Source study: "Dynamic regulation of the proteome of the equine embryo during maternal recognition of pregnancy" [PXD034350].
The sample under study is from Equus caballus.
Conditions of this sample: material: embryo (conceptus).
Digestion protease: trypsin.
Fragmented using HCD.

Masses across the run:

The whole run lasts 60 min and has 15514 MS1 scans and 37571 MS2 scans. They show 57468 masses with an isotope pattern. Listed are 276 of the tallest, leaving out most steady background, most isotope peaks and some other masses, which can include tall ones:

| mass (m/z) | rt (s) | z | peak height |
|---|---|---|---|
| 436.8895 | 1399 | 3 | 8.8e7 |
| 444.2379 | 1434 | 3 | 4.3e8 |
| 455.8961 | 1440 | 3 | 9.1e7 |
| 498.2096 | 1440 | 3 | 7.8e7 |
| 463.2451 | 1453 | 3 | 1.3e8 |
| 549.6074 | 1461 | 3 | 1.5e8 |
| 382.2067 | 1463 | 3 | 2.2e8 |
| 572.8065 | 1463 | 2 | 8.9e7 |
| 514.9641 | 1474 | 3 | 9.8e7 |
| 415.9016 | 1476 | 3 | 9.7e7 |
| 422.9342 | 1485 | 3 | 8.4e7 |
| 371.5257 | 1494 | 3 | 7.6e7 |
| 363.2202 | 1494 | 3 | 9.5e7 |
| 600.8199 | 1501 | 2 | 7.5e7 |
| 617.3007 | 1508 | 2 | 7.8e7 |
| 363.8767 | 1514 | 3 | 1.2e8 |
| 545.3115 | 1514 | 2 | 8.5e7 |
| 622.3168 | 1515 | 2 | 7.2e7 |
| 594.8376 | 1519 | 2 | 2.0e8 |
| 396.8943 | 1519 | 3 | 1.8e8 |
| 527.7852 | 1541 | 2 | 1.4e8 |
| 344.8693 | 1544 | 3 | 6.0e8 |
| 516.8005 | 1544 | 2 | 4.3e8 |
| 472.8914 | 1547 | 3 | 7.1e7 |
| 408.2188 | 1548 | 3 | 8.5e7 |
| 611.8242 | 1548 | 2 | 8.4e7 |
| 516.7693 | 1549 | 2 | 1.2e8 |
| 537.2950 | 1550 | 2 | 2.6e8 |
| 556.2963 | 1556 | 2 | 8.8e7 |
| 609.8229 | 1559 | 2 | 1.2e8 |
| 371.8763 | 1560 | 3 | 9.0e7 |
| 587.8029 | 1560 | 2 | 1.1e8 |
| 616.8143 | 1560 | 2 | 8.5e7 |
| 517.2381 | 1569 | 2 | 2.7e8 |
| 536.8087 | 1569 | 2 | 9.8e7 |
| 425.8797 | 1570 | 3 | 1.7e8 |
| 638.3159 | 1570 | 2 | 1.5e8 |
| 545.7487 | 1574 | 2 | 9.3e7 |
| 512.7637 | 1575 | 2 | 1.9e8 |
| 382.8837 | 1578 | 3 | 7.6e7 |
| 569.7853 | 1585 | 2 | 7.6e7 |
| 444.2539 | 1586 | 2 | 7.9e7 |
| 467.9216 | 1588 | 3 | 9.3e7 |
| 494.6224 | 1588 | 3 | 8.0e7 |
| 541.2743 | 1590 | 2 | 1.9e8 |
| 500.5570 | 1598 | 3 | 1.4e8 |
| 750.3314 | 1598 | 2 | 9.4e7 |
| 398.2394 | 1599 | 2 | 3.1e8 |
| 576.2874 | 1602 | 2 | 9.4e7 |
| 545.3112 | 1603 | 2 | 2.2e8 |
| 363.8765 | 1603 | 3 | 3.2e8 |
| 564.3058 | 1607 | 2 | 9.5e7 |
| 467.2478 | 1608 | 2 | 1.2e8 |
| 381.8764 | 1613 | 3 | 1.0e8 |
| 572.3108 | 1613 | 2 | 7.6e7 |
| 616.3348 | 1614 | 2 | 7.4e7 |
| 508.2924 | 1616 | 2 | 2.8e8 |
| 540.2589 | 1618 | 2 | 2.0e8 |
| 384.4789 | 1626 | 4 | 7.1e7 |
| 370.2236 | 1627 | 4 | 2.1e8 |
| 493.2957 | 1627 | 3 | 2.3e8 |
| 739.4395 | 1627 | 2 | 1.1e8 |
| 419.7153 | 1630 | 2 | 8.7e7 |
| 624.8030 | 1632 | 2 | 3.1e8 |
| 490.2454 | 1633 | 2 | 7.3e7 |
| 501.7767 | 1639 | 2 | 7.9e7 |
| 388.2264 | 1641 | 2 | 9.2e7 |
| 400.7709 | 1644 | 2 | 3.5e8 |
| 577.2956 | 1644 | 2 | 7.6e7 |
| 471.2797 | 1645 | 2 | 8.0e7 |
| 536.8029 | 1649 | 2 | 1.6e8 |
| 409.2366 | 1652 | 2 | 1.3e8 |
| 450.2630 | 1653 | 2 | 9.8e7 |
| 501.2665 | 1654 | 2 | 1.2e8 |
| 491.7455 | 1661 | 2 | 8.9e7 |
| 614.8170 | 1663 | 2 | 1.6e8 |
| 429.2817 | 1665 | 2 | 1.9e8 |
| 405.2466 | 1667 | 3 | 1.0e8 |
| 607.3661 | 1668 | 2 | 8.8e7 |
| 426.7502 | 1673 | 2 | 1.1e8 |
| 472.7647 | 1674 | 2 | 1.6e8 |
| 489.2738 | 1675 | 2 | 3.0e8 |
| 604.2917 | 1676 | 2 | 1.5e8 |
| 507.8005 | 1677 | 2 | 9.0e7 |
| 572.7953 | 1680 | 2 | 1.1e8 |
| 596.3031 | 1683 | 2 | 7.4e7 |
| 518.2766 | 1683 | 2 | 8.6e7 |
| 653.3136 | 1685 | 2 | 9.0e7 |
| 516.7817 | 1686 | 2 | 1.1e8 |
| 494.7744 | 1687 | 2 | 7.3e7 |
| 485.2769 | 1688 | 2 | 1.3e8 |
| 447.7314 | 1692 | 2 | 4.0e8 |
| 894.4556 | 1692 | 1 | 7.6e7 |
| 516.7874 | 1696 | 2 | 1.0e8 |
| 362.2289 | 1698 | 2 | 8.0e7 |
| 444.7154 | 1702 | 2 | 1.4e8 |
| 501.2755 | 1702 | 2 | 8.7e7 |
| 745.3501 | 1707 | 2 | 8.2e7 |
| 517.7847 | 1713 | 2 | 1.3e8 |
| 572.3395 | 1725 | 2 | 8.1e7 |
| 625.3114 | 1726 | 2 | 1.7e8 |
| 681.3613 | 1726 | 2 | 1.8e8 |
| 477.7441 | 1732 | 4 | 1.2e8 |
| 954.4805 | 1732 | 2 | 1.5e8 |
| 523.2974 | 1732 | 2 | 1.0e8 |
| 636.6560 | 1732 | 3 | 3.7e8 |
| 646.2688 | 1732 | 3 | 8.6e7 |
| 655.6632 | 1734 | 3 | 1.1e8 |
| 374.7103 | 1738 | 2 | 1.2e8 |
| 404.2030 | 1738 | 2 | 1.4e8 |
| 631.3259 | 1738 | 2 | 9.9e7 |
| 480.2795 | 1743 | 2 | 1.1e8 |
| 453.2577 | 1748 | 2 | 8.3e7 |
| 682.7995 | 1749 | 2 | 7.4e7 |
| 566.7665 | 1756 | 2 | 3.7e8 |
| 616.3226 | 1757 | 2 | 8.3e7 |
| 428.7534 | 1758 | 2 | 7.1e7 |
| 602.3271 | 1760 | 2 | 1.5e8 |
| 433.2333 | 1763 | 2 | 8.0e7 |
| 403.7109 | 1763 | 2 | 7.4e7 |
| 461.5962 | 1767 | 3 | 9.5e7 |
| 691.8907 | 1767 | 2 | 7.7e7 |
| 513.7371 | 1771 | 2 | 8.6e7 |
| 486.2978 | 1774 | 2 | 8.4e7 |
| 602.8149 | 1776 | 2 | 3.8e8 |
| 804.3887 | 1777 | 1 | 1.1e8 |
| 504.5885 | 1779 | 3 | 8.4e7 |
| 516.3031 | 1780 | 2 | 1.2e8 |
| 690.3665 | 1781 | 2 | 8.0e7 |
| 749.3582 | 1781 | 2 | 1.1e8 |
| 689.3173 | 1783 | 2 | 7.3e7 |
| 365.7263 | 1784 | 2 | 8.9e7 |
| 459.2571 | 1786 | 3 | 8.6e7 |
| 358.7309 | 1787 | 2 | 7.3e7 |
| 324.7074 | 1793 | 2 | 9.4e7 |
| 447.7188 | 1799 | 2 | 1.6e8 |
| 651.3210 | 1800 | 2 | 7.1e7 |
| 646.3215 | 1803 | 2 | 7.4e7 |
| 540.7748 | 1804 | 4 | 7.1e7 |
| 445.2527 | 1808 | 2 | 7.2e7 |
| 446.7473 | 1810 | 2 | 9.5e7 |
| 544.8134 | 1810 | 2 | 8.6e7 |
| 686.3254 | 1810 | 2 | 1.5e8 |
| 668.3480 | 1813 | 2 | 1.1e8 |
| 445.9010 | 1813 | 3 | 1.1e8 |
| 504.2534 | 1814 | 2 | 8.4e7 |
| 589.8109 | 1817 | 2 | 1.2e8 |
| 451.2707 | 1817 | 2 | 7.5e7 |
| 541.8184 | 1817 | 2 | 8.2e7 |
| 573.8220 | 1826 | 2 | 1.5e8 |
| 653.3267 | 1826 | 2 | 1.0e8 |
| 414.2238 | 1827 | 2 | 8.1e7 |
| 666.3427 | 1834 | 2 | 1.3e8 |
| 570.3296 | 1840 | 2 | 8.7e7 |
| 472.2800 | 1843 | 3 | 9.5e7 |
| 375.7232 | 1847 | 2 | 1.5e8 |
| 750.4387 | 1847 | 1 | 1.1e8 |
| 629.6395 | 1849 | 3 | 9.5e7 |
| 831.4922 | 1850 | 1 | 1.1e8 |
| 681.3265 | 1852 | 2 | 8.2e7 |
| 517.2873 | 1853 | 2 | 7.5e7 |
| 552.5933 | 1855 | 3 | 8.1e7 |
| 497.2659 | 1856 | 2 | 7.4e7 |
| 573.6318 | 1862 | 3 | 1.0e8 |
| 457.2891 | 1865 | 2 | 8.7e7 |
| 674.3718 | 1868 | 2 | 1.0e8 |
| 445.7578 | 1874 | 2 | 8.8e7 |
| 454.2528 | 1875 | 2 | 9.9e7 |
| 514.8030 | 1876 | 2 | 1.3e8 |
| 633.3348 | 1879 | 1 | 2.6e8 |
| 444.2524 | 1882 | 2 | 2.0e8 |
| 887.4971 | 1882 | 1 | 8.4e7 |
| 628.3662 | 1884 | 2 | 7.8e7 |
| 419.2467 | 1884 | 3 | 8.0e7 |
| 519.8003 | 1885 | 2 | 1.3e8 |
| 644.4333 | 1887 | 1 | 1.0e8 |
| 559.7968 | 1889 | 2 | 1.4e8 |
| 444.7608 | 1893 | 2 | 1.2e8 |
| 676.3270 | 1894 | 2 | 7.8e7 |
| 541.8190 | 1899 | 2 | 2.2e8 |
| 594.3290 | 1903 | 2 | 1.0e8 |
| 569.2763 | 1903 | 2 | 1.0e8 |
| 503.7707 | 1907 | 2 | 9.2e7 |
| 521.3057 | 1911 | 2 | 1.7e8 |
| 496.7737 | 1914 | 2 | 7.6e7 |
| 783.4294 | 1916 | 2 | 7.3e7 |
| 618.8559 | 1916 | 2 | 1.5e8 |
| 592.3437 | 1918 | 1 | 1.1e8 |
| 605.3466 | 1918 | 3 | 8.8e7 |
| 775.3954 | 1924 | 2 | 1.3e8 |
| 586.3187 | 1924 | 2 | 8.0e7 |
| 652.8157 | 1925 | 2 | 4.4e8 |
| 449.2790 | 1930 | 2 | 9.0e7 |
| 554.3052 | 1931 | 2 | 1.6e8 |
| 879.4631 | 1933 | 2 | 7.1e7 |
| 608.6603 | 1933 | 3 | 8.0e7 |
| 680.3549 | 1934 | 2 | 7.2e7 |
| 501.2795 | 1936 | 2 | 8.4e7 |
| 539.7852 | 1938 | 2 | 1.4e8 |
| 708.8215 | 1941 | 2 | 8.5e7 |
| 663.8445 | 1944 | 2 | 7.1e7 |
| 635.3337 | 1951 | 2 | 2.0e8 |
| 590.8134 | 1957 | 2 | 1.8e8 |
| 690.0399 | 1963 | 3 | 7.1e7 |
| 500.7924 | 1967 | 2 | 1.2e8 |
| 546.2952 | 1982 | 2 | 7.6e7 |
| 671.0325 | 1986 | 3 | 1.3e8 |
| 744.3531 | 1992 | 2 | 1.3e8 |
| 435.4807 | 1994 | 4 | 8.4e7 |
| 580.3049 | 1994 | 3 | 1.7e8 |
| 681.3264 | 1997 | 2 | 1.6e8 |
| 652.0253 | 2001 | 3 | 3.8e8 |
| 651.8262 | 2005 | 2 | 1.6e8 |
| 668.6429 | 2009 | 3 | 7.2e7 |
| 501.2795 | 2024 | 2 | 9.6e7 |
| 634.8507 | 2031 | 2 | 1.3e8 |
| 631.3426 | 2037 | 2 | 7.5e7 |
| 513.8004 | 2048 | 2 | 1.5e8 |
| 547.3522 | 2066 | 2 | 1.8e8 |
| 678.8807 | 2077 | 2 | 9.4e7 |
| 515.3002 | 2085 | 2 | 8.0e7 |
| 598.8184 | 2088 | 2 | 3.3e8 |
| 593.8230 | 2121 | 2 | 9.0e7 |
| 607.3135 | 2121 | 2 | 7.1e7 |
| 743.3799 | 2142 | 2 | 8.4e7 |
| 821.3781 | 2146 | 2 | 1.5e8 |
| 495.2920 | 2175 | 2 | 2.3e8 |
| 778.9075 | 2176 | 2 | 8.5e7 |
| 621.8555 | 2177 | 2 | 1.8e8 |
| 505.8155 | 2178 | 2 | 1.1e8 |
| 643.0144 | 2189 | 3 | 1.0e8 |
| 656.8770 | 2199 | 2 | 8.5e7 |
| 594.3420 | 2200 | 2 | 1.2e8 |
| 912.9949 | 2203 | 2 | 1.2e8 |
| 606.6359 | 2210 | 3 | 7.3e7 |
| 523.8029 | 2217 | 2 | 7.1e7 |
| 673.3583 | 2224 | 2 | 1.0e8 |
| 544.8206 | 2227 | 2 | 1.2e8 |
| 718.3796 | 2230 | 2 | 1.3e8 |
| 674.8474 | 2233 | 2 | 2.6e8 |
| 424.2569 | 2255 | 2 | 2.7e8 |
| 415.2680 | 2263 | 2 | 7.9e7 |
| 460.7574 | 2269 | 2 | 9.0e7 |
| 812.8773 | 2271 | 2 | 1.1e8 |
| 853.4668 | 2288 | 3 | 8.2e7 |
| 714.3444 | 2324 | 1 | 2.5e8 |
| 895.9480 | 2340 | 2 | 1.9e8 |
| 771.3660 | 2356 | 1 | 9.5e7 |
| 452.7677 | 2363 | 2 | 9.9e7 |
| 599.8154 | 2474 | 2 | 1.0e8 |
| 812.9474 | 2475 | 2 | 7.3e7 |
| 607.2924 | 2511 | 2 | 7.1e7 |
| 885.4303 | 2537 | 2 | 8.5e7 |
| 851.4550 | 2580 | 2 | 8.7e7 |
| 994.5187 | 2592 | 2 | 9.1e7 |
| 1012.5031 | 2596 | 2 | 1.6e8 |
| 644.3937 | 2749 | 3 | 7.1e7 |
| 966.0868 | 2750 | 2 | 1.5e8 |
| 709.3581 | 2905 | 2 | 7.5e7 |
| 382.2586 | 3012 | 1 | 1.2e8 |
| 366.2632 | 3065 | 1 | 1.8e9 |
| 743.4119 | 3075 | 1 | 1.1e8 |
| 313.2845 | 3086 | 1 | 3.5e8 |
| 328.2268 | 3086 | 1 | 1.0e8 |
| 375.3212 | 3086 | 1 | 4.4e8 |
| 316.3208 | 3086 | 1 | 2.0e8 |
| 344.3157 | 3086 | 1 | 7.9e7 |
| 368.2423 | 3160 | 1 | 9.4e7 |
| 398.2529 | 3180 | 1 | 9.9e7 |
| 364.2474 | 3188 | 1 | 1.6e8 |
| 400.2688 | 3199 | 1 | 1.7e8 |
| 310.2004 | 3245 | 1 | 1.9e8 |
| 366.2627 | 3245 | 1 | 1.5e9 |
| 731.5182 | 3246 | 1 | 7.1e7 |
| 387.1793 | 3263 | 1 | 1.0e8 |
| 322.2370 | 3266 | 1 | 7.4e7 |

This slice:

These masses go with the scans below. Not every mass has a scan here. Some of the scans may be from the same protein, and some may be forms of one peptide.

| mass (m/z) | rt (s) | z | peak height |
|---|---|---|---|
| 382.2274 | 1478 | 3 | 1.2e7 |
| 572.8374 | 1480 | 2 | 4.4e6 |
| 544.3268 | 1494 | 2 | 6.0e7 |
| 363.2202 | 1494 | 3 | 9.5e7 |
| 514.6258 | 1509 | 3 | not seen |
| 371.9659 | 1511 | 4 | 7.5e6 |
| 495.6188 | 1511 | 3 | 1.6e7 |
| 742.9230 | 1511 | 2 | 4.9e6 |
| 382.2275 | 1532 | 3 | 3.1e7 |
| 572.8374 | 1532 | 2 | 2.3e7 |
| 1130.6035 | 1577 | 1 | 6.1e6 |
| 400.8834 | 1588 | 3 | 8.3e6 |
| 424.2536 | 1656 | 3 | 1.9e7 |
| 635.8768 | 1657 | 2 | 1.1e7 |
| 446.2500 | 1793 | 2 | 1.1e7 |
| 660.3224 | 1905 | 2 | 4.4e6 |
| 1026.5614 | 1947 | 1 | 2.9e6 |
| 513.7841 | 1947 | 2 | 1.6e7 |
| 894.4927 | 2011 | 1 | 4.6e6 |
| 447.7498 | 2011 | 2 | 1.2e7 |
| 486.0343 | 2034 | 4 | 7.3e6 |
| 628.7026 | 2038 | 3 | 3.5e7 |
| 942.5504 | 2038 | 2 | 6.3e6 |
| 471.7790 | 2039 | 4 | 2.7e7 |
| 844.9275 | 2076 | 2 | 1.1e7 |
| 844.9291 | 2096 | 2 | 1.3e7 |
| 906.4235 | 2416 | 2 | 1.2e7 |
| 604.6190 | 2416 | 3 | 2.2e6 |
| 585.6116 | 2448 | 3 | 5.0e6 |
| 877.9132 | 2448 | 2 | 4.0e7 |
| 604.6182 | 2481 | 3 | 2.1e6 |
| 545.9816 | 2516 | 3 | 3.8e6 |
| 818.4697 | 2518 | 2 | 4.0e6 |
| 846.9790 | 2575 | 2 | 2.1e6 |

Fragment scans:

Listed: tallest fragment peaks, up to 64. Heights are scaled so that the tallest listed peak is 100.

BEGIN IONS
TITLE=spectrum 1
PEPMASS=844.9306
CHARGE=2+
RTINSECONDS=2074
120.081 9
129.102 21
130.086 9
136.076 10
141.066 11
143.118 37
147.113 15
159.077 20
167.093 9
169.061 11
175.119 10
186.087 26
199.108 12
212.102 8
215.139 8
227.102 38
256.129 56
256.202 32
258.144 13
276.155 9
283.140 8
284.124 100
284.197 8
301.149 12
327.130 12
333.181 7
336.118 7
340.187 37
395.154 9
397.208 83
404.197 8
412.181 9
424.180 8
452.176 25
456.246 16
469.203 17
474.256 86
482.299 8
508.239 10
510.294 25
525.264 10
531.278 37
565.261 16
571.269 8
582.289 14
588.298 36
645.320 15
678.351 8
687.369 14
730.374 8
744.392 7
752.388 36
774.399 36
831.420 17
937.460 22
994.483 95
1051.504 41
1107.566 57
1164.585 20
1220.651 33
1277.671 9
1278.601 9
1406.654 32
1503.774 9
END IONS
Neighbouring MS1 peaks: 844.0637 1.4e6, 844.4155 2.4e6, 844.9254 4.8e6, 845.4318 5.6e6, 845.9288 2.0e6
Match: ANPE[+57.0215]LLGYSVNPTEK
How sure: 75%
From: Amine oxidase (LOC100147151, F7CWC8), if the peptide is right
Ion assignments:
147.113: y_1
276.155: y_2
474.256: y_4
588.298: y_5
687.369: y_6
774.399: y_7
937.460: y_8
994.483: y_9
1107.566: y_10
1220.651: y_11
1503.774: y_13
186.087: b_2
283.140: b_3
469.203: b_4
582.289: b_5
752.388: b_7
129.102: y_1-H2O
130.086: y_1-NH3
258.144: y_2-H2O
456.246: y_4-H2O
571.269: y_5-NH3
169.061: b_2-NH3
452.176: b_4-NH3
565.261: b_5-NH3
678.351: b_6-NH3
199.108: internal PT
212.102: internal NP
256.129: internal PE[+57.0215]-CO
284.124: internal PE[+57.0215]
284.197: internal LLG
301.149: internal SVN
397.208: internal PE[+57.0215]L
510.294: internal PE[+57.0215]LL
730.374: internal PE[+57.0215]LLGY
136.076: Y immonium

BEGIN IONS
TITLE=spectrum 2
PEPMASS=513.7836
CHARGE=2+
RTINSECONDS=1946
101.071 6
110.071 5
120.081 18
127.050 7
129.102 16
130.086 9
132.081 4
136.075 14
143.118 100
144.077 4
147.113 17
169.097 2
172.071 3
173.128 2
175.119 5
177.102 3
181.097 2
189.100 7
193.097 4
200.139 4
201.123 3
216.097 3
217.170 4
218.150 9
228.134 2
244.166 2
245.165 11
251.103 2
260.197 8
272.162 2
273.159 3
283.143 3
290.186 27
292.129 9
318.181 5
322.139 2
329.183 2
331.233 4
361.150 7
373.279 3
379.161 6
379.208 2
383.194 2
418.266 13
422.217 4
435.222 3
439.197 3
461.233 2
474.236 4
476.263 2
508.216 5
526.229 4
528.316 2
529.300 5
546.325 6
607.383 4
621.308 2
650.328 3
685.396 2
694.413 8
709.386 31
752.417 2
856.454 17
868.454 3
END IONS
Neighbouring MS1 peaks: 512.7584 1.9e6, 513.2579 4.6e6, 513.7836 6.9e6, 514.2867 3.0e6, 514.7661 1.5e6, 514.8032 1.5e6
Match: [+57.0215]-LFYQSIAK
How sure: 90%
From: Amine oxidase (LOC100147151, F7CWC8)
Ion assignments:
147.113: y_1
218.150: y_2
331.233: y_3
418.266: y_4
546.325: y_5
709.386: y_6
856.454: y_7
318.181: b_2
129.102: y_1-H2O
130.086: y_1-NH3
200.139: y_2-H2O
201.123: y_2-NH3
528.316: y_5-H2O
529.300: y_5-NH3
143.118: a_1
290.186: a_2
216.097: internal QS
272.162: internal SIA
292.129: internal YQ
329.183: internal QSI
361.150: internal YQS-H2O
379.161: internal YQS
439.197: internal FYQ
526.229: internal FYQS
101.071: Q immonium
120.081: F immonium
136.075: Y immonium

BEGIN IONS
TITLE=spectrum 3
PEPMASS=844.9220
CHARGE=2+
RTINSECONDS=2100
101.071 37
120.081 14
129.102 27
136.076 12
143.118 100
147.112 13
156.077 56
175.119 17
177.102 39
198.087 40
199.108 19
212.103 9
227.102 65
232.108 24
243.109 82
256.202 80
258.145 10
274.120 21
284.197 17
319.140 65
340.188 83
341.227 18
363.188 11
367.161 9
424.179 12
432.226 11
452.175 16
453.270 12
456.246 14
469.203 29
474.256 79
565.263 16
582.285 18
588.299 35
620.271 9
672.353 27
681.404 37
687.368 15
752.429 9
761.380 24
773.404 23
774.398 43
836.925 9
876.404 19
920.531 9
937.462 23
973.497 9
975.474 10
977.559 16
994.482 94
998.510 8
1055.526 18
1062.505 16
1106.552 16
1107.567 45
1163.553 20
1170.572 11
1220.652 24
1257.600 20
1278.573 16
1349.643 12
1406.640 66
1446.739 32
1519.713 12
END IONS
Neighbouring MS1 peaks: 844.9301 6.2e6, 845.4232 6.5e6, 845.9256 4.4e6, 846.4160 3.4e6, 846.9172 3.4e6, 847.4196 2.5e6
Match: [+57.0215]-ANPELLGYSVNPTEK
How sure: 45%
From: Amine oxidase (LOC100147151, F7CWC8), if the peptide is right
Ion assignments:
147.112: y_1
474.256: y_4
588.299: y_5
687.368: y_6
774.398: y_7
937.462: y_8
994.482: y_9
1107.567: y_10
1220.652: y_11
1446.739: y_13
243.109: b_2
469.203: b_4
582.285: b_5
129.102: y_1-H2O
258.145: y_2-H2O
456.246: y_4-H2O
452.175: b_4-NH3
565.263: b_5-NH3
101.071: a_1
284.197: internal LLG
340.188: internal PEL
453.270: internal PELL
136.076: Y immonium

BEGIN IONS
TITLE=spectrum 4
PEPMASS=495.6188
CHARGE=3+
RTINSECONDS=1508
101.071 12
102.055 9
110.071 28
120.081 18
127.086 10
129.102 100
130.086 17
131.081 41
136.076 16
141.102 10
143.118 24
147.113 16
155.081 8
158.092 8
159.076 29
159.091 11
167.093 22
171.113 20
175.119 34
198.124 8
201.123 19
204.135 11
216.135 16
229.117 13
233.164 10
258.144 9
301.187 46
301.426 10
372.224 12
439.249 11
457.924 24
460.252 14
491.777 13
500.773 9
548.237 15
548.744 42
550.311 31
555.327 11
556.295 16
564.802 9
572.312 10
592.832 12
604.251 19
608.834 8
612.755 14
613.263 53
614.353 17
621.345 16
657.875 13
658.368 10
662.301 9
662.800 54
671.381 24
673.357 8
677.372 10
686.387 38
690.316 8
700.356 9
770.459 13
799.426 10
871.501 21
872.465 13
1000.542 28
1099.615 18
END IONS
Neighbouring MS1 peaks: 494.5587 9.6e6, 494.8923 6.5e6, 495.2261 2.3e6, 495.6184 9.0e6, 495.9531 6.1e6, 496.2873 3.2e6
Match: LGSKVETVVRDGPK
How sure: 99%
From: Amine oxidase (LOC100147151, F7CWC8)
Ion assignments:
147.113: y_1
301.187: y_3
572.312: y_5
671.381: y_6
770.459: y_7
871.501: y_8
1000.542: y_9
500.773: y_9^2
1099.615: y_10
550.311: y_10^2
657.875: y_12^2
686.387: y_13^2
457.924: y_13^3
171.113: b_2
258.144: b_3
614.353: b_6
592.832: b_11^2
621.345: b_12^2
129.102: y_1-H2O
130.086: y_1-NH3
491.777: y_9-H2O^2
677.372: y_13-H2O^2
143.118: a_2
372.224: internal GSKV
102.055: E immonium

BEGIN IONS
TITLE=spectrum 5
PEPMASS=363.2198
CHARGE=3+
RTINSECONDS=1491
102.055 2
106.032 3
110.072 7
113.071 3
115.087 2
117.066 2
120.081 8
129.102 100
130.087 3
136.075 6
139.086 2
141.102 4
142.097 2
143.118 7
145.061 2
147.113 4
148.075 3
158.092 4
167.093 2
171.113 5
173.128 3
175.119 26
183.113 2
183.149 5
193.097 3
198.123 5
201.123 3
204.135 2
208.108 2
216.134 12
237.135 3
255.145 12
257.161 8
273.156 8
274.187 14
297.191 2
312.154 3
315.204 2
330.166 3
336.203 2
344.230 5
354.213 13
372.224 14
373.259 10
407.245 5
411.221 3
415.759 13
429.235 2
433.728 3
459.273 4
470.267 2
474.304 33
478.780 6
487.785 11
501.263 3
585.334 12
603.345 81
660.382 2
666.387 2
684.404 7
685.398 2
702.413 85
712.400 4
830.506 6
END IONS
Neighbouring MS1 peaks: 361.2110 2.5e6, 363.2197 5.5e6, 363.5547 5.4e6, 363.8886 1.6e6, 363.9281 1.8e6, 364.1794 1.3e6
Relative to scan 4, the neutral mass is about 397.20 Da lighter. Shared peaks include that scan's b_2. Moved by the same mass: that scan's y_5 to 175.119 (y_1 here), y_6 to 274.187 (y_2 here), y_7 to 373.259 (y_3 here), y_8 to 474.304 (y_4 here), y_9 to 603.345 (y_5 here).
Match: LGSKVETVVR
How sure: 99%
From: Amine oxidase (LOC100147151, F7CWC8)
Ion assignments:
175.119: y_1
274.187: y_2
373.259: y_3
474.304: y_4
603.345: y_5
702.413: y_6
830.506: y_7
415.759: y_7^2
459.273: y_8^2
487.785: y_9^2
171.113: b_2
158.092: y_1-NH3
257.161: y_2-NH3
585.334: y_5-H2O
684.404: y_6-H2O
407.245: y_7-NH3^2
478.780: y_9-H2O^2
143.118: a_2
117.066: internal GS-CO
145.061: internal GS
173.128: internal TV-CO
183.113: internal TV-H2O
198.123: internal SK-H2O
201.123: internal TV
216.134: internal SK
255.145: internal GSK-H2O
273.156: internal GSK
297.191: internal SKV-H2O
312.154: internal VET-H2O
315.204: internal SKV
330.166: internal VET
372.224: internal GSKV
429.235: internal VETV
102.055: E immonium

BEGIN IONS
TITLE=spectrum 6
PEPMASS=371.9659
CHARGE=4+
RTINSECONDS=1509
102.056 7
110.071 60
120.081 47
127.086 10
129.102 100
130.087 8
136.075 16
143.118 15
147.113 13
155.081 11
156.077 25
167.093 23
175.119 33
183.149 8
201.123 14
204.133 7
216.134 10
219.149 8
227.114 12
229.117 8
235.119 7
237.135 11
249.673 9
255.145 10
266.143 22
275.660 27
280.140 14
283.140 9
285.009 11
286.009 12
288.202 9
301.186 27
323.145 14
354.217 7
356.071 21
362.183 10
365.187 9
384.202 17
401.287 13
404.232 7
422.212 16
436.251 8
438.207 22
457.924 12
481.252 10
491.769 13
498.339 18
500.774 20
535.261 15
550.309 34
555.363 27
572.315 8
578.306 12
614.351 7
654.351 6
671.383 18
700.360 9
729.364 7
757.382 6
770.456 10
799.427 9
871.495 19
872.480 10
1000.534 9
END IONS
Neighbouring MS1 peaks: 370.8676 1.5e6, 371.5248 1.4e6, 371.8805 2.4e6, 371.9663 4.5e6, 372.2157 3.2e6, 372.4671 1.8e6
Same neutral mass as scan 4, in a different charge state and at about the same time. Recurring here: that scan's y_5, y_6, y_7, y_8, y_9, y_9^2, y_10^2 and y_13^3.
Match: LGSKVETVVRDGPK
How sure: 98%
From: Amine oxidase (LOC100147151, F7CWC8)
Ion assignments:
147.113: y_1
301.186: y_3
572.315: y_5
671.383: y_6
770.456: y_7
871.495: y_8
436.251: y_8^2
1000.534: y_9
500.774: y_9^2
550.309: y_10^2
457.924: y_13^3
614.351: b_6
129.102: y_1-H2O
130.087: y_1-NH3
654.351: y_6-NH3
491.769: y_9-H2O^2
143.118: a_2
102.056: E immonium
Probably co-isolated: FVHPPPPNAH/3 at m/z 371.53, with y_1 156.077, y_2 227.114, b_3 384.202, y_4 438.207, b_4 481.252, y_5 535.261, b_5 578.306, y_7 729.364

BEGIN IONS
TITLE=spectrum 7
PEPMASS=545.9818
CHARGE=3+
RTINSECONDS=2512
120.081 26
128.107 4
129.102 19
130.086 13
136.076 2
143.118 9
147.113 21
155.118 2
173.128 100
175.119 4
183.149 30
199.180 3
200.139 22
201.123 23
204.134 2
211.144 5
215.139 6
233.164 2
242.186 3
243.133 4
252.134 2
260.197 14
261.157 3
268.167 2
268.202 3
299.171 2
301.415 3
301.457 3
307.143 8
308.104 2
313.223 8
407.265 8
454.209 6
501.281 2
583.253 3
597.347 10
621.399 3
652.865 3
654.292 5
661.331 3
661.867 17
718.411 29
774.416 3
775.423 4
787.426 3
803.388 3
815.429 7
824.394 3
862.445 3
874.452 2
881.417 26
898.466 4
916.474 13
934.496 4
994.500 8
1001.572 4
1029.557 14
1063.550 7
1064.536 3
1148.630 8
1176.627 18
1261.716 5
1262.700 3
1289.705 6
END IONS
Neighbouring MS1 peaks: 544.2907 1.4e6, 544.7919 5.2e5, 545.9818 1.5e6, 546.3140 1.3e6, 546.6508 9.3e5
Match: SLLESLRTDTIFLK
How sure: 99%
From: Amine oxidase (LOC100147151, F7CWC8)
Ion assignments:
147.113: y_1
260.197: y_2
407.265: y_3
204.134: y_3^2
621.399: y_5
597.347: y_10^2
661.867: y_11^2
718.411: y_12^2
201.123: b_2
129.102: y_1-H2O
130.086: y_1-NH3
242.186: y_2-H2O
652.865: y_11-H2O^2
173.128: a_2
215.139: internal TI
233.164: internal IF-CO
243.133: internal LE
261.157: internal IF
120.081: F immonium

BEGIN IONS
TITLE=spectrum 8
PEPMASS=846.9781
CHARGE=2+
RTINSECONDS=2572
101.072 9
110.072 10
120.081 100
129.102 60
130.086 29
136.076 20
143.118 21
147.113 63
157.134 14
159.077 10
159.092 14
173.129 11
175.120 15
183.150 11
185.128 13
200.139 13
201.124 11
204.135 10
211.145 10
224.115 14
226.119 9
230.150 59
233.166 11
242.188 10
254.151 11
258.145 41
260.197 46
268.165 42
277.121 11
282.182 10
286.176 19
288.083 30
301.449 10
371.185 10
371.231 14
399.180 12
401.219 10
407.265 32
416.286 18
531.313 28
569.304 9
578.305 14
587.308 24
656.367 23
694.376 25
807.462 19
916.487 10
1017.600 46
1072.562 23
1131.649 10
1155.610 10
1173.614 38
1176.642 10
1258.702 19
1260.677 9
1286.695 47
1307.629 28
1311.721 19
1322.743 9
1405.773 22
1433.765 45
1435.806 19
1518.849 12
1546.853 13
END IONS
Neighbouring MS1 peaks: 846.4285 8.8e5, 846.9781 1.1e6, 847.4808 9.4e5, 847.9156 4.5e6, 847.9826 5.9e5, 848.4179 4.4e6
Compared with scan 7, the neutral mass is about 57.02 Da heavier. Shared peaks include scan 7's y_1, y_2 and y_3. Moved by the same mass: that scan's b_2 to 258.145.
Match: [+57.0215]-SLLESLRTDTIFLK
How sure: 70%
From: Amine oxidase (LOC100147151, F7CWC8), if the peptide is right
Ion assignments:
147.113: y_1
260.197: y_2
407.265: y_3
1322.743: y_11
1435.806: y_12
258.145: b_2
371.231: b_3
587.308: b_5
1072.562: b_9
1173.614: b_10
1286.695: b_11
1433.765: b_12
1546.853: b_13
129.102: y_1-H2O
130.086: y_1-NH3
242.188: y_2-H2O
1155.610: b_10-H2O
578.305: b_10-H2O^2
230.150: a_2
1258.702: a_11
1405.773: a_12
1518.849: a_13
173.129: internal SL-CO
201.124: internal SL
120.081: F immonium

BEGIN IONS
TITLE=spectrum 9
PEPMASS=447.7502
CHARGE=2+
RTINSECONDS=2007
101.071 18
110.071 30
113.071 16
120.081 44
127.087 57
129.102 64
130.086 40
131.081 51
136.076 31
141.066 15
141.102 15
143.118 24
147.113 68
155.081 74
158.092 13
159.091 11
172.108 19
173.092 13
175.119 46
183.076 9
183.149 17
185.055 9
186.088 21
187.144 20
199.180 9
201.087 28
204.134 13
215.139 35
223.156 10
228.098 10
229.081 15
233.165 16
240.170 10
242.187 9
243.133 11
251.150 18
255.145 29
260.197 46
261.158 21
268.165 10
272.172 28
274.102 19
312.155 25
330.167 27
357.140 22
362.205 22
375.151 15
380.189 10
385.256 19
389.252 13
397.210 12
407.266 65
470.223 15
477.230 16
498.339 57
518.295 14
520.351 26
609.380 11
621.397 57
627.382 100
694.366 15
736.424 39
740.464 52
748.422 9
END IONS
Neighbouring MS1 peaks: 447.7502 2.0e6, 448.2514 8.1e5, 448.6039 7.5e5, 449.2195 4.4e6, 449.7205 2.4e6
Compared with scan 7, the neutral mass is about 741.44 Da lighter. The peaks in common include that scan's y_1, y_2, y_3 and y_5.
Match: [+57.0215]-TDTIFLK
How sure: 90%
From: Amine oxidase (LOC100147151, F7CWC8)
Ion assignments:
147.113: y_1
260.197: y_2
407.266: y_3
520.351: y_4
621.397: y_5
736.424: y_6
274.102: b_2
375.151: b_3
129.102: y_1-H2O
130.086: y_1-NH3
242.187: y_2-H2O
389.252: y_3-H2O
357.140: b_3-H2O
470.223: b_4-H2O
131.081: a_1
312.155: internal DTI-H2O
330.167: internal DTI
362.205: internal TIF
477.230: internal DTIF
120.081: F immonium

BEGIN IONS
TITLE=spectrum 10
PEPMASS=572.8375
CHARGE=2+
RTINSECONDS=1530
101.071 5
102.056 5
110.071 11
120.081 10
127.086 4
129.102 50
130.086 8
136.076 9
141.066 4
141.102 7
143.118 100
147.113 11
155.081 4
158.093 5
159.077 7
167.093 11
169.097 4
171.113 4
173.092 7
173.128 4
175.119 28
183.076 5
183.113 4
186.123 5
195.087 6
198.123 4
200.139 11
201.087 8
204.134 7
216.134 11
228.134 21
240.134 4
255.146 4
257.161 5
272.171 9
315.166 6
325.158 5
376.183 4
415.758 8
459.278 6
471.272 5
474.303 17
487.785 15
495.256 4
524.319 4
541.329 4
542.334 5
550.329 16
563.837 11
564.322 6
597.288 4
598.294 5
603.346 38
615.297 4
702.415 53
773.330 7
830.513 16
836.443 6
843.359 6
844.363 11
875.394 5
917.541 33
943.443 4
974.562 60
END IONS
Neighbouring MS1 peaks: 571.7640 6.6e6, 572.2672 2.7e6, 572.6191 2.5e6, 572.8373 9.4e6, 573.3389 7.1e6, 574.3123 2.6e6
Relative to scan 5, this peptide measures about 57.02 Da heavier. The peaks in common include scan 5's y_1, y_4, y_5, y_6, y_7, y_7^2, y_8^2 and y_9^2. Moved by the same mass: scan 5's b_2 to 228.134.
Match: [+57.0215]-LGSKVETVVR
How sure: 85%
From: Amine oxidase (LOC100147151, F7CWC8)
Ion assignments:
175.119: y_1
474.303: y_4
603.346: y_5
702.415: y_6
830.513: y_7
415.758: y_7^2
917.541: y_8
459.278: y_8^2
974.562: y_9
487.785: y_9^2
171.113: b_1
228.134: b_2
315.166: b_3
542.334: b_5
158.093: y_1-NH3
257.161: y_2-NH3
524.319: b_5-H2O
143.118: a_1
200.139: a_2
563.837: precursor-H2O^2
564.322: precursor-NH3^2
198.123: internal SK-H2O
216.134: internal SK
102.056: E immonium

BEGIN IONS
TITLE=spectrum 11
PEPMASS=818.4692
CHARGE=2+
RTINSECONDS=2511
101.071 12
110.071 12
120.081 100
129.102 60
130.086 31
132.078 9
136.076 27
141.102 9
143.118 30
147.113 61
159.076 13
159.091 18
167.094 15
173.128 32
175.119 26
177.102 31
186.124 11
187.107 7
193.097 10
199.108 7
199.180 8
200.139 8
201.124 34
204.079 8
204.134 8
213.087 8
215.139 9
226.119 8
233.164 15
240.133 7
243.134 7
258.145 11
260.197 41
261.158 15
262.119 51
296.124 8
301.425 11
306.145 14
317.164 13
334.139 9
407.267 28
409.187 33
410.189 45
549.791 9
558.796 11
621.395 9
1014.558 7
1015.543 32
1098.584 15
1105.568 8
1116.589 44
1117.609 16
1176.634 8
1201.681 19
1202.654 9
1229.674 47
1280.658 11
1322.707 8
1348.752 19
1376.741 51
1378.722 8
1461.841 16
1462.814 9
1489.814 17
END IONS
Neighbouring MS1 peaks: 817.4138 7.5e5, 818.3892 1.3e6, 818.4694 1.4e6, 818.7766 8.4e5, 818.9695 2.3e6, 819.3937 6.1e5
Same neutral mass as scan 7, in a different charge state and at about the same time. Shared peaks include scan 7's b_2, y_1, y_2, y_3 and y_5.
Match: SLLESLRTDTIFLK
How sure: 98%
From: Amine oxidase (LOC100147151, F7CWC8)
Ion assignments:
147.113: y_1
260.197: y_2
407.267: y_3
621.395: y_5
201.124: b_2
1015.543: b_9
1116.589: b_10
558.796: b_10^2
1229.674: b_11
1376.741: b_12
1489.814: b_13
129.102: y_1-H2O
130.086: y_1-NH3
1098.584: b_10-H2O
549.791: b_10-H2O^2
173.128: a_2
1201.681: a_11
1348.752: a_12
215.139: internal TI
233.164: internal IF-CO
243.134: internal LE
261.158: internal IF
120.081: F immonium

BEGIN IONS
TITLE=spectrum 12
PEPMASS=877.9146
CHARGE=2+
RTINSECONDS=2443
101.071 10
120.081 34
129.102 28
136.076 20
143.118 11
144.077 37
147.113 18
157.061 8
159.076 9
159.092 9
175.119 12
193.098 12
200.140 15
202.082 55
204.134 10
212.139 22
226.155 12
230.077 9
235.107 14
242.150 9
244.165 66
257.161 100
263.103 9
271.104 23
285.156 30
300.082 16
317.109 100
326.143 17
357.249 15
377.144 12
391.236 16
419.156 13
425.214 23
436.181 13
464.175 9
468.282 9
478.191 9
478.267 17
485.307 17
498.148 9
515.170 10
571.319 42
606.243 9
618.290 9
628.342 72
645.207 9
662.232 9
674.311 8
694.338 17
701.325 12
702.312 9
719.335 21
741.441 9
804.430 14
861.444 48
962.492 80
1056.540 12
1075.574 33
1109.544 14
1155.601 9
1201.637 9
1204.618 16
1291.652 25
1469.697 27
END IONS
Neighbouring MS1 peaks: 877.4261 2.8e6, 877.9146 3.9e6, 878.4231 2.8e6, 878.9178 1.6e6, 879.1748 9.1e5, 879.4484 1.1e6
Match: SNDFSEITGGFDQLPK
How sure: 99%
From: Amine oxidase (LOC100147151, F7CWC8)
Ion assignments:
147.113: y_1
244.165: y_2
357.249: y_3
485.307: y_4
804.430: y_7
861.444: y_8
962.492: y_9
1075.574: y_10
1204.618: y_11
1291.652: y_12
202.082: b_2
317.109: b_3
464.175: b_4
129.102: y_1-H2O
226.155: y_2-H2O
468.282: y_4-NH3
300.082: b_3-NH3
436.181: a_4
159.076: internal TG
230.077: internal ND
235.107: internal FS
242.150: internal QL
263.103: internal DF
377.144: internal NDF
101.071: Q immonium
120.081: F immonium

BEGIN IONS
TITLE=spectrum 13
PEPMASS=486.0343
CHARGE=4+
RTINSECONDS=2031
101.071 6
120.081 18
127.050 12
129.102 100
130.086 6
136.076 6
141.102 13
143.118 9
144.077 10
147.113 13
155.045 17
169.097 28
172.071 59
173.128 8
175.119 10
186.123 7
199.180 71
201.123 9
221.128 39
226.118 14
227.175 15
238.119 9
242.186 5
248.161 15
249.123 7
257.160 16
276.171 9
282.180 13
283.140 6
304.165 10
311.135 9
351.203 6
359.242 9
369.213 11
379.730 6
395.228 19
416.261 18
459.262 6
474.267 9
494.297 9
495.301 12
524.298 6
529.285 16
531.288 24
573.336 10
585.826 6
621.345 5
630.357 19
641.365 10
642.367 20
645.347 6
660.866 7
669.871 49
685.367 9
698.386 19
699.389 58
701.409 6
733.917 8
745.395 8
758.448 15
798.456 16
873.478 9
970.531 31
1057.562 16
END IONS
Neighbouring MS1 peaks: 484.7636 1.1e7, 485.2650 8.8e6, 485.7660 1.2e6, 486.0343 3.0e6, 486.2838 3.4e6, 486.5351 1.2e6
Match: LITFKPALSPDKVD[+57.0215]ALR
How sure: 60%
From: Amine oxidase (LOC100147151, F7CWC8), if the peptide is right
Ion assignments:
175.119: y_1
359.242: y_3
531.288: y_4
630.357: y_5
758.448: y_6
379.730: y_6^2
873.478: y_7
970.531: y_8
1057.562: y_9
529.285: y_9^2
585.826: y_10^2
621.345: y_11^2
669.871: y_12^2
733.917: y_13^2
227.175: b_2
660.866: y_12-H2O^2
199.180: a_2
282.180: internal PAL
369.213: internal PALS
120.081: F immonium

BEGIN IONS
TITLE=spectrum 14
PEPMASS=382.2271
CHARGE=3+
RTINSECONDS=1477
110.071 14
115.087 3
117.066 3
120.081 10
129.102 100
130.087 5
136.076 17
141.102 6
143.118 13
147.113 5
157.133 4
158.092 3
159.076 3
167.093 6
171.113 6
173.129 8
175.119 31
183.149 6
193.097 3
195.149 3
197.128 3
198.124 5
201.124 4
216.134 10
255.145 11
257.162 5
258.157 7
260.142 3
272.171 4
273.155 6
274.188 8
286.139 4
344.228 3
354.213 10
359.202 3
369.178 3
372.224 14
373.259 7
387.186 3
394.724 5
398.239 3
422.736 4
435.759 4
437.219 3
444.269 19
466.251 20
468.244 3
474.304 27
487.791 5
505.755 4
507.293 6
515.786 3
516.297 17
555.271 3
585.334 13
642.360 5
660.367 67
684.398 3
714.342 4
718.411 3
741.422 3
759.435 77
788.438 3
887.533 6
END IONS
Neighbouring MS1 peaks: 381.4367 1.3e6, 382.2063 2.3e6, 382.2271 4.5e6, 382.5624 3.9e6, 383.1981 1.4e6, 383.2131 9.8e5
Compared with scan 5, this peptide measures about 57.02 Da heavier. The peaks in common include that scan's b_2, y_1, y_2, y_3 and y_4. Shifted by that mass, divided by the ion's charge: scan 5's y_5 to 660.367, y_6 to 759.435, y_7 to 887.533, y_7^2 to 444.269, y_9^2 to 516.297.
Match: LGSKVE[+57.0215]TVVR
How sure: 90%
From: Amine oxidase (LOC100147151, F7CWC8)
Ion assignments:
175.119: y_1
274.188: y_2
373.259: y_3
474.304: y_4
660.367: y_5
759.435: y_6
887.533: y_7
444.269: y_7^2
516.297: y_9^2
171.113: b_2
158.092: y_1-NH3
257.162: y_2-NH3
642.360: y_5-H2O
741.422: y_6-H2O
435.759: y_7-NH3^2
507.293: y_9-H2O^2
143.118: a_2
173.129: internal TV-CO
198.124: internal SK-H2O
201.124: internal TV
216.134: internal SK
255.145: internal GSK-H2O
273.155: internal GSK
286.139: internal VE[+57.0215]
369.178: internal VE[+57.0215]T-H2O
372.224: internal GSKV
387.186: internal VE[+57.0215]T

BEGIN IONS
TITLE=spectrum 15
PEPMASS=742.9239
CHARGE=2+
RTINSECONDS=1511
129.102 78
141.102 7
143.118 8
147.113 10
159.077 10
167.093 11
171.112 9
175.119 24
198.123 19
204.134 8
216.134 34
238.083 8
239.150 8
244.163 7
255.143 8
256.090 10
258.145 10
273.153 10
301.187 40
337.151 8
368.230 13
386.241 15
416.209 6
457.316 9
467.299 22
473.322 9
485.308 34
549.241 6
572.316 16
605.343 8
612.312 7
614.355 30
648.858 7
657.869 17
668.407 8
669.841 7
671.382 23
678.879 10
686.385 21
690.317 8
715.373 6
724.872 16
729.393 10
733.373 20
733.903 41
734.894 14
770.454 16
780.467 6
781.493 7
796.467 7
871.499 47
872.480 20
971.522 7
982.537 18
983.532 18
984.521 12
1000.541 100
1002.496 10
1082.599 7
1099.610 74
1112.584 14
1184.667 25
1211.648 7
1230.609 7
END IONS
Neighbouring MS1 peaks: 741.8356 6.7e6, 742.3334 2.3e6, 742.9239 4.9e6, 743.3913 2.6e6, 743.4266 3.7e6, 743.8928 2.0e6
Same neutral mass as scan 6, in a different charge state and at about the same time. Recurring here: that scan's b_6, y_1, y_3, y_5, y_6, y_7, y_8 and y_9.
Match: LGSKVETVVRDGPK
How sure: 99%
From: Amine oxidase (LOC100147151, F7CWC8)
Ion assignments:
147.113: y_1
244.163: y_2
301.187: y_3
416.209: y_4
572.316: y_5
671.382: y_6
770.454: y_7
871.499: y_8
1000.541: y_9
1099.610: y_10
657.869: y_12^2
686.385: y_13^2
171.112: b_2
258.145: b_3
386.241: b_4
485.308: b_5
614.355: b_6
1184.667: b_11
129.102: y_1-H2O
982.537: y_9-H2O
1082.599: y_10-NH3
605.343: y_11-H2O^2
648.858: y_12-H2O^2
368.230: b_4-H2O
467.299: b_5-H2O
796.467: b_8-H2O
143.118: a_2
457.316: a_5
198.123: internal SK-H2O
216.134: internal SK
983.532: y_9-H2O iso1

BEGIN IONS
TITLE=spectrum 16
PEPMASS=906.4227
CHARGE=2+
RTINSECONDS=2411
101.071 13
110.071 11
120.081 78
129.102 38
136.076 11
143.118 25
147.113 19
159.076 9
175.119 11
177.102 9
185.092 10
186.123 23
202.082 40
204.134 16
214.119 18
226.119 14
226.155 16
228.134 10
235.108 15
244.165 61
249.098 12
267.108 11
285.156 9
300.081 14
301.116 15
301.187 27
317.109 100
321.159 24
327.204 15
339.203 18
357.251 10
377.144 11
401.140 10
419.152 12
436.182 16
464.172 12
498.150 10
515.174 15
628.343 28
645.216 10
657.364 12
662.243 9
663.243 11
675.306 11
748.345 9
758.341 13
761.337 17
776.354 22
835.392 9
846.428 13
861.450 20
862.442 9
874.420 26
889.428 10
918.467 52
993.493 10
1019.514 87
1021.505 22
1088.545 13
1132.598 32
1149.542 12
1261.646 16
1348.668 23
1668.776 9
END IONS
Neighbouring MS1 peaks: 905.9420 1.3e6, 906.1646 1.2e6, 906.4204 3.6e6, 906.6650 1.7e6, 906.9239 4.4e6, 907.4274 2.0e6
Relative to scan 12, this peptide measures about 57.02 Da heavier. Shared peaks include scan 12's b_2, b_3, y_1, y_2 and y_3. Shifted by that mass: that scan's y_7 to 861.450, y_8 to 918.467, y_9 to 1019.514, y_10 to 1132.598, y_11 to 1261.646.
Match: SNDFSEITGGFD[+57.0215]QLPK
How sure: 75%
From: Amine oxidase (LOC100147151, F7CWC8), if the peptide is right
Ion assignments:
147.113: y_1
244.165: y_2
357.251: y_3
861.450: y_7
918.467: y_8
1019.514: y_9
1132.598: y_10
1261.646: y_11
1348.668: y_12
202.082: b_2
317.109: b_3
129.102: y_1-H2O
226.155: y_2-H2O
300.081: b_3-NH3
662.243: b_6-H2O
159.076: internal TG
235.108: internal FS
301.116: internal D[+57.0215]Q
339.203: internal QLP
377.144: internal NDF
101.071: Q immonium
120.081: F immonium

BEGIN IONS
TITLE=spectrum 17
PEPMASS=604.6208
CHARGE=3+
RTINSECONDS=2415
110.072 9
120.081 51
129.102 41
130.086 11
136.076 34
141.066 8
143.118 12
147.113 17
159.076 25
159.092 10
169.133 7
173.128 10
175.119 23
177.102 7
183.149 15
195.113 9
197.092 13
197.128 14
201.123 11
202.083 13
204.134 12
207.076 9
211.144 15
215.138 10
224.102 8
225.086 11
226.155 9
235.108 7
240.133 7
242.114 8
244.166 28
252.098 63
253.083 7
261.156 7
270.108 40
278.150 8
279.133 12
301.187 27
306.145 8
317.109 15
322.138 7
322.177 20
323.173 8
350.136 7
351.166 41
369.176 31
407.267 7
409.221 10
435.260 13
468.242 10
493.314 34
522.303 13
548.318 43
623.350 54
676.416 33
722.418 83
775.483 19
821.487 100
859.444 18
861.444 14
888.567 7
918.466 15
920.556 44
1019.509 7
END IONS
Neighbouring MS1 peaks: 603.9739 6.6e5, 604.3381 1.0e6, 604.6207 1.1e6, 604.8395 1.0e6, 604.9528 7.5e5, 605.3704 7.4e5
Match: SNDFSEITGGFD[+57.0215]QLPK
How sure: 35%
From: Amine oxidase (LOC100147151, F7CWC8), if the peptide is right
Ion assignments:
147.113: y_1
244.166: y_2
861.444: y_7
918.466: y_8
1019.509: y_9
202.083: b_2
317.109: b_3
129.102: y_1-H2O
130.086: y_1-NH3
226.155: y_2-H2O
120.081: F immonium

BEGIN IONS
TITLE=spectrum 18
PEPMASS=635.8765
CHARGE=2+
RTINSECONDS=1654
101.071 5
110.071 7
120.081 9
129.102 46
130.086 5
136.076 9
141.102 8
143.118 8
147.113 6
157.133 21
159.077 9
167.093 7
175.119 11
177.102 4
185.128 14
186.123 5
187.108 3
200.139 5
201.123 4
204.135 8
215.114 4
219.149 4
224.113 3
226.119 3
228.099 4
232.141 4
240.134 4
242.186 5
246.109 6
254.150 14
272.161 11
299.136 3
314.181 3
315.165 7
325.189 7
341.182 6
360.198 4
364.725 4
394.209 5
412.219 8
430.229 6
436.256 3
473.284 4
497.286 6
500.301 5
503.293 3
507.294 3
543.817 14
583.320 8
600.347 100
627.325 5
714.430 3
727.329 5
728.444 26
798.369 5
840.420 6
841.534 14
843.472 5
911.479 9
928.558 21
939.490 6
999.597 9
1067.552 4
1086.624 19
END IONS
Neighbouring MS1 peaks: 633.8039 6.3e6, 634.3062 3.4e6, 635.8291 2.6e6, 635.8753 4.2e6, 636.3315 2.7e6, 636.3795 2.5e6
Match: unidentified

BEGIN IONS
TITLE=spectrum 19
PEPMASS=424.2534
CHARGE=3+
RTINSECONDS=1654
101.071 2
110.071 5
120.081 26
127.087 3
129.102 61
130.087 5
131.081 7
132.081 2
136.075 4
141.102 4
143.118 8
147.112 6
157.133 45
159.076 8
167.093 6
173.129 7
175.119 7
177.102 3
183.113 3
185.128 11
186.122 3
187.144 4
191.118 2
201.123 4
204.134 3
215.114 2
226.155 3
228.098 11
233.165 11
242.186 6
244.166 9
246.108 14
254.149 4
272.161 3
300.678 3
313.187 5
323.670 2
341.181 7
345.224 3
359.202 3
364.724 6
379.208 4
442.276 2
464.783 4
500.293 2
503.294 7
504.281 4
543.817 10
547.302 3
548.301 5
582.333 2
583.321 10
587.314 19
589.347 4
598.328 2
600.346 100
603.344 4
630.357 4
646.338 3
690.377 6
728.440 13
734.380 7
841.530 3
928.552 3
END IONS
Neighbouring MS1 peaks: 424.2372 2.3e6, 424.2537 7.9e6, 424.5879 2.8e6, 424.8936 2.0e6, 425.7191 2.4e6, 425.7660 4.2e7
Match: no confident match

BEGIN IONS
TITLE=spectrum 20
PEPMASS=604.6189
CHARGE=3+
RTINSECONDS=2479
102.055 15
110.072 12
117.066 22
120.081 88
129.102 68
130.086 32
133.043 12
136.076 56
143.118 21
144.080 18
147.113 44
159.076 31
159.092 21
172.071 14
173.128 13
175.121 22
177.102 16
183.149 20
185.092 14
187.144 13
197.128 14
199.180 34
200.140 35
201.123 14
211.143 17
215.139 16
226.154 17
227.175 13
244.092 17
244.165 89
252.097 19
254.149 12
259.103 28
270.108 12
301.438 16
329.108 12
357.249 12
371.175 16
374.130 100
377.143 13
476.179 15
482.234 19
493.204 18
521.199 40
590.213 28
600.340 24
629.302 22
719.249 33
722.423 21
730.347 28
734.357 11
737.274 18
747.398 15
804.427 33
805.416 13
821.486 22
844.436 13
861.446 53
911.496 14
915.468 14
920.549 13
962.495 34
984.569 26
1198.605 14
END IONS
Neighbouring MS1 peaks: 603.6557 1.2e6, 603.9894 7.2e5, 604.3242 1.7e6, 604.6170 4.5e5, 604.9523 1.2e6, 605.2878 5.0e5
Compared with scan 12, the neutral mass is about 57.02 Da heavier. The peaks in common include that scan's y_1, y_2, y_3, y_7, y_8 and y_9. Moved by the same mass: that scan's b_2 to 259.103, b_3 to 374.130, b_4 to 521.199.
Match: [+57.0215]-SNDFSEITGGFDQLPK
How sure: 75%
From: Amine oxidase (LOC100147151, F7CWC8), if the peptide is right
Ion assignments:
147.113: y_1
244.165: y_2
357.249: y_3
600.340: y_5
747.398: y_6
804.427: y_7
861.446: y_8
962.495: y_9
259.103: b_2
374.130: b_3
521.199: b_4
737.274: b_6
129.102: y_1-H2O
130.086: y_1-NH3
226.154: y_2-H2O
590.213: b_5-H2O
117.066: a_1
493.204: a_4
159.076: internal TG
183.149: internal LP-CO
187.144: internal IT-CO
197.128: internal IT-H2O
211.143: internal LP
215.139: internal IT
244.092: internal DQ
377.143: internal NDF
102.055: E immonium
120.081: F immonium

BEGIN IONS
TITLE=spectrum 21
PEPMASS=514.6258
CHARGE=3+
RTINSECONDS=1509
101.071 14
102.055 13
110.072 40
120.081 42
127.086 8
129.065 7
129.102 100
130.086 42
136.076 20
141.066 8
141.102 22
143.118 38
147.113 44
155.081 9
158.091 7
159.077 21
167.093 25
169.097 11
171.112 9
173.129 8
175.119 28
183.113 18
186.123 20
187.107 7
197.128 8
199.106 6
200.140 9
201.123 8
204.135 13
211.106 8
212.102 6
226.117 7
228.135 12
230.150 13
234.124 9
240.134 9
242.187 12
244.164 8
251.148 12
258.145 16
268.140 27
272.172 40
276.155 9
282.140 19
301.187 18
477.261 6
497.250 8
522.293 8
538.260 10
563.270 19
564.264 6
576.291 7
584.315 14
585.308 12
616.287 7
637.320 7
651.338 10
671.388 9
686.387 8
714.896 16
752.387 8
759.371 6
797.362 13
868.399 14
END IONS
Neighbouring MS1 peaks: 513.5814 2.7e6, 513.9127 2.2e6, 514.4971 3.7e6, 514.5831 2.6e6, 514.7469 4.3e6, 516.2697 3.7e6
Match: LGSKVE[+57.0215]TVVRDGPK
How sure: 45%
Lower-ranked matches: LGSK[+57.0215]VETVVRDGPK (20%); LGSKVETVVRD[+57.0215]GPK (5%)
These differ only in where the modification sits.
From: Amine oxidase (LOC100147151, F7CWC8), if the peptide is right
Ion assignments under the best match:
147.113: y_1
244.164: y_2
301.187: y_3
671.388: y_6
686.387: y_12^2
714.896: y_13^2
171.112: b_2
258.145: b_3
129.102: y_1-H2O
130.086: y_1-NH3
240.134: b_3-H2O
143.118: a_2
230.150: a_3

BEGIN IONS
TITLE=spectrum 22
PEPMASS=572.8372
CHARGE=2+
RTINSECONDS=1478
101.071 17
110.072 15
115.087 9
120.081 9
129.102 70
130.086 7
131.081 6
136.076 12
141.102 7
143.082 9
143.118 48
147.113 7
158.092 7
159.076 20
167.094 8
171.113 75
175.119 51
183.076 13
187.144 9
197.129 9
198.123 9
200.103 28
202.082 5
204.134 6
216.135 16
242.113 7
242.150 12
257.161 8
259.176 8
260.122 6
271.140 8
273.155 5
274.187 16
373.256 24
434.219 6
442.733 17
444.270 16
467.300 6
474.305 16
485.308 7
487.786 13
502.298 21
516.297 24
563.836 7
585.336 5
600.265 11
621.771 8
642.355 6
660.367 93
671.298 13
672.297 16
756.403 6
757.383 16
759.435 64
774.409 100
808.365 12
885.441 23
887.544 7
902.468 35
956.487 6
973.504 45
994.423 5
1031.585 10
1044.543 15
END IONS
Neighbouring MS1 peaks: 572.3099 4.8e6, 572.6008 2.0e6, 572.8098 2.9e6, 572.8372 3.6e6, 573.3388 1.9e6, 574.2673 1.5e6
Same neutral mass as scan 14, in a different charge state and at about the same time. Recurring here: scan 14's y_1, y_2, y_3, y_4, y_5, y_6, y_7^2 and y_9^2.
Match: LGSKVE[+57.0215]TVVR
How sure: 90%
From: Amine oxidase (LOC100147151, F7CWC8)
Ion assignments:
175.119: y_1
274.187: y_2
373.256: y_3
474.305: y_4
660.367: y_5
759.435: y_6
444.270: y_7^2
487.786: y_8^2
1031.585: y_9
516.297: y_9^2
171.113: b_2
485.308: b_5
158.092: y_1-NH3
257.161: y_2-NH3
642.355: y_5-H2O
467.300: b_5-H2O
143.118: a_2
563.836: precursor-H2O^2
198.123: internal SK-H2O
216.135: internal SK
273.155: internal GSK

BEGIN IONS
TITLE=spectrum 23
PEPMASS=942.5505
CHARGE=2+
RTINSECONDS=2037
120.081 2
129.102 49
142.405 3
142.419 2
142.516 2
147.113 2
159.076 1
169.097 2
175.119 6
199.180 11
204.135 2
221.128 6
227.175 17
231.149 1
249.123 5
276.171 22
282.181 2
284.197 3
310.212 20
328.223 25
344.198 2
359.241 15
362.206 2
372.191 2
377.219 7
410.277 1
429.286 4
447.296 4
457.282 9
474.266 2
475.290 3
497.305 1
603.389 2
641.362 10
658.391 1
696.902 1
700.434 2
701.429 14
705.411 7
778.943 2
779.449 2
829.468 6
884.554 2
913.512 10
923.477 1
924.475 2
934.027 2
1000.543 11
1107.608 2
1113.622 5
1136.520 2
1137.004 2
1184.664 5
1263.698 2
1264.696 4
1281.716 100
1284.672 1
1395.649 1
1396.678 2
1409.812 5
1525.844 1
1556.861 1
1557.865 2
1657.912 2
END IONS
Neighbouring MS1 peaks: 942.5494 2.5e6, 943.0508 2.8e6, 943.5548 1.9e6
Match: LITFKPALSPDKVDALR
How sure: 99%
From: Amine oxidase (LOC100147151, F7CWC8)
Ion assignments:
175.119: y_1
359.241: y_3
474.266: y_4
701.429: y_6
913.512: y_8
1000.543: y_9
1113.622: y_10
1184.664: y_11
1281.716: y_12
641.362: y_12^2
1409.812: y_13
705.411: y_13^2
778.943: y_14^2
1657.912: y_15
829.468: y_15^2
227.175: b_2
328.223: b_3
475.290: b_4
603.389: b_5
700.434: b_6
884.554: b_8
1263.698: y_12-H2O
1264.696: y_12-NH3
310.212: b_3-H2O
457.282: b_4-H2O
199.180: a_2
447.296: a_4
169.097: internal PA
221.128: internal TF-CO
249.123: internal TF
276.171: internal FK
282.181: internal PAL
344.198: internal ITF-H2O
362.206: internal ITF
377.219: internal TFK
410.277: internal KPAL
120.081: F immonium
779.449: y_14^2 iso1

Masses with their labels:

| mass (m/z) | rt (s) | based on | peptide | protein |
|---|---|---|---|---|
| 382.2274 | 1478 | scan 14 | LGSKVE[+57.0215]TVVR | Amine oxidase (F7CWC8) |
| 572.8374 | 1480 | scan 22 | LGSKVE[+57.0215]TVVR | Amine oxidase (F7CWC8) |
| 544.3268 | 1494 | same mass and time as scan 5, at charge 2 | LGSKVETVVR | Amine oxidase (F7CWC8) |
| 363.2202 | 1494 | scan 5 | LGSKVETVVR | Amine oxidase (F7CWC8) |
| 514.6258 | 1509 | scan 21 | LGSKVE[+57.0215]TVVRDGPK (only a guess) | Amine oxidase (F7CWC8), if the peptide is right |
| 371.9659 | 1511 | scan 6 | LGSKVETVVRDGPK | Amine oxidase (F7CWC8) |
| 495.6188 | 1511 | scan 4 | LGSKVETVVRDGPK | Amine oxidase (F7CWC8) |
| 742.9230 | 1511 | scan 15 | LGSKVETVVRDGPK | Amine oxidase (F7CWC8) |
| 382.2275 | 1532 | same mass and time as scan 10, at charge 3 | [+57.0215]-LGSKVETVVR | Amine oxidase (F7CWC8) |
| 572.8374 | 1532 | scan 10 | [+57.0215]-LGSKVETVVR | Amine oxidase (F7CWC8) |
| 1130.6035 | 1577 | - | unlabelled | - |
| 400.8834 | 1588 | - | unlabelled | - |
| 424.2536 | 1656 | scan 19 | unlabelled | - |
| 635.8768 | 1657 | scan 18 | unlabelled | - |
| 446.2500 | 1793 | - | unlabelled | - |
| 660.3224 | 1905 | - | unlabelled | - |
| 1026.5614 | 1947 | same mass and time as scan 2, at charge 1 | [+57.0215]-LFYQSIAK | Amine oxidase (F7CWC8) |
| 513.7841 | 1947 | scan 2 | [+57.0215]-LFYQSIAK | Amine oxidase (F7CWC8) |
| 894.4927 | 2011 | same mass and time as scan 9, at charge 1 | [+57.0215]-TDTIFLK | Amine oxidase (F7CWC8) |
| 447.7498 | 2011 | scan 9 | [+57.0215]-TDTIFLK | Amine oxidase (F7CWC8) |
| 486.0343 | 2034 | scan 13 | LITFKPALSPDKVD[+57.0215]ALR (uncertain) | Amine oxidase (F7CWC8), if the peptide is right |
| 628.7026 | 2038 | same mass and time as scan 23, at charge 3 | LITFKPALSPDKVDALR | Amine oxidase (F7CWC8) |
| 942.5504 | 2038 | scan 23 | LITFKPALSPDKVDALR | Amine oxidase (F7CWC8) |
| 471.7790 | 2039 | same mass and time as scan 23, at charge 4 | LITFKPALSPDKVDALR | Amine oxidase (F7CWC8) |
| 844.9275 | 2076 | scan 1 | ANPE[+57.0215]LLGYSVNPTEK (uncertain) | Amine oxidase (F7CWC8), if the peptide is right |
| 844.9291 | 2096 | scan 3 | [+57.0215]-ANPELLGYSVNPTEK (only a guess) | Amine oxidase (F7CWC8), if the peptide is right |
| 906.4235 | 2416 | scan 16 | SNDFSEITGGFD[+57.0215]QLPK (uncertain) | Amine oxidase (F7CWC8), if the peptide is right |
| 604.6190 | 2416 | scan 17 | SNDFSEITGGFD[+57.0215]QLPK (only a guess) | Amine oxidase (F7CWC8), if the peptide is right |
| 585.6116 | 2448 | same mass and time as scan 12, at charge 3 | SNDFSEITGGFDQLPK | Amine oxidase (F7CWC8) |
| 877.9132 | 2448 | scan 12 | SNDFSEITGGFDQLPK | Amine oxidase (F7CWC8) |
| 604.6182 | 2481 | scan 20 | [+57.0215]-SNDFSEITGGFDQLPK (uncertain) | Amine oxidase (F7CWC8), if the peptide is right |
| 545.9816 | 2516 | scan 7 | SLLESLRTDTIFLK | Amine oxidase (F7CWC8) |
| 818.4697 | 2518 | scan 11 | SLLESLRTDTIFLK | Amine oxidase (F7CWC8) |
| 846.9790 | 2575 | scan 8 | [+57.0215]-SLLESLRTDTIFLK (uncertain) | Amine oxidase (F7CWC8), if the peptide is right |

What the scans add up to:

- Scans 2, 4, 5, 6, 7, 9, 10, 11, 12, 14, 15, 22 and 23: 7 peptides of Amine oxidase (LOC100147151, F7CWC8). These scans cover residues 180-187, 240-269, 282-295 and 328-344 of its 530 residues. Scans 1, 3, 8, 13, 16, 17, 20 and 21 may belong here too.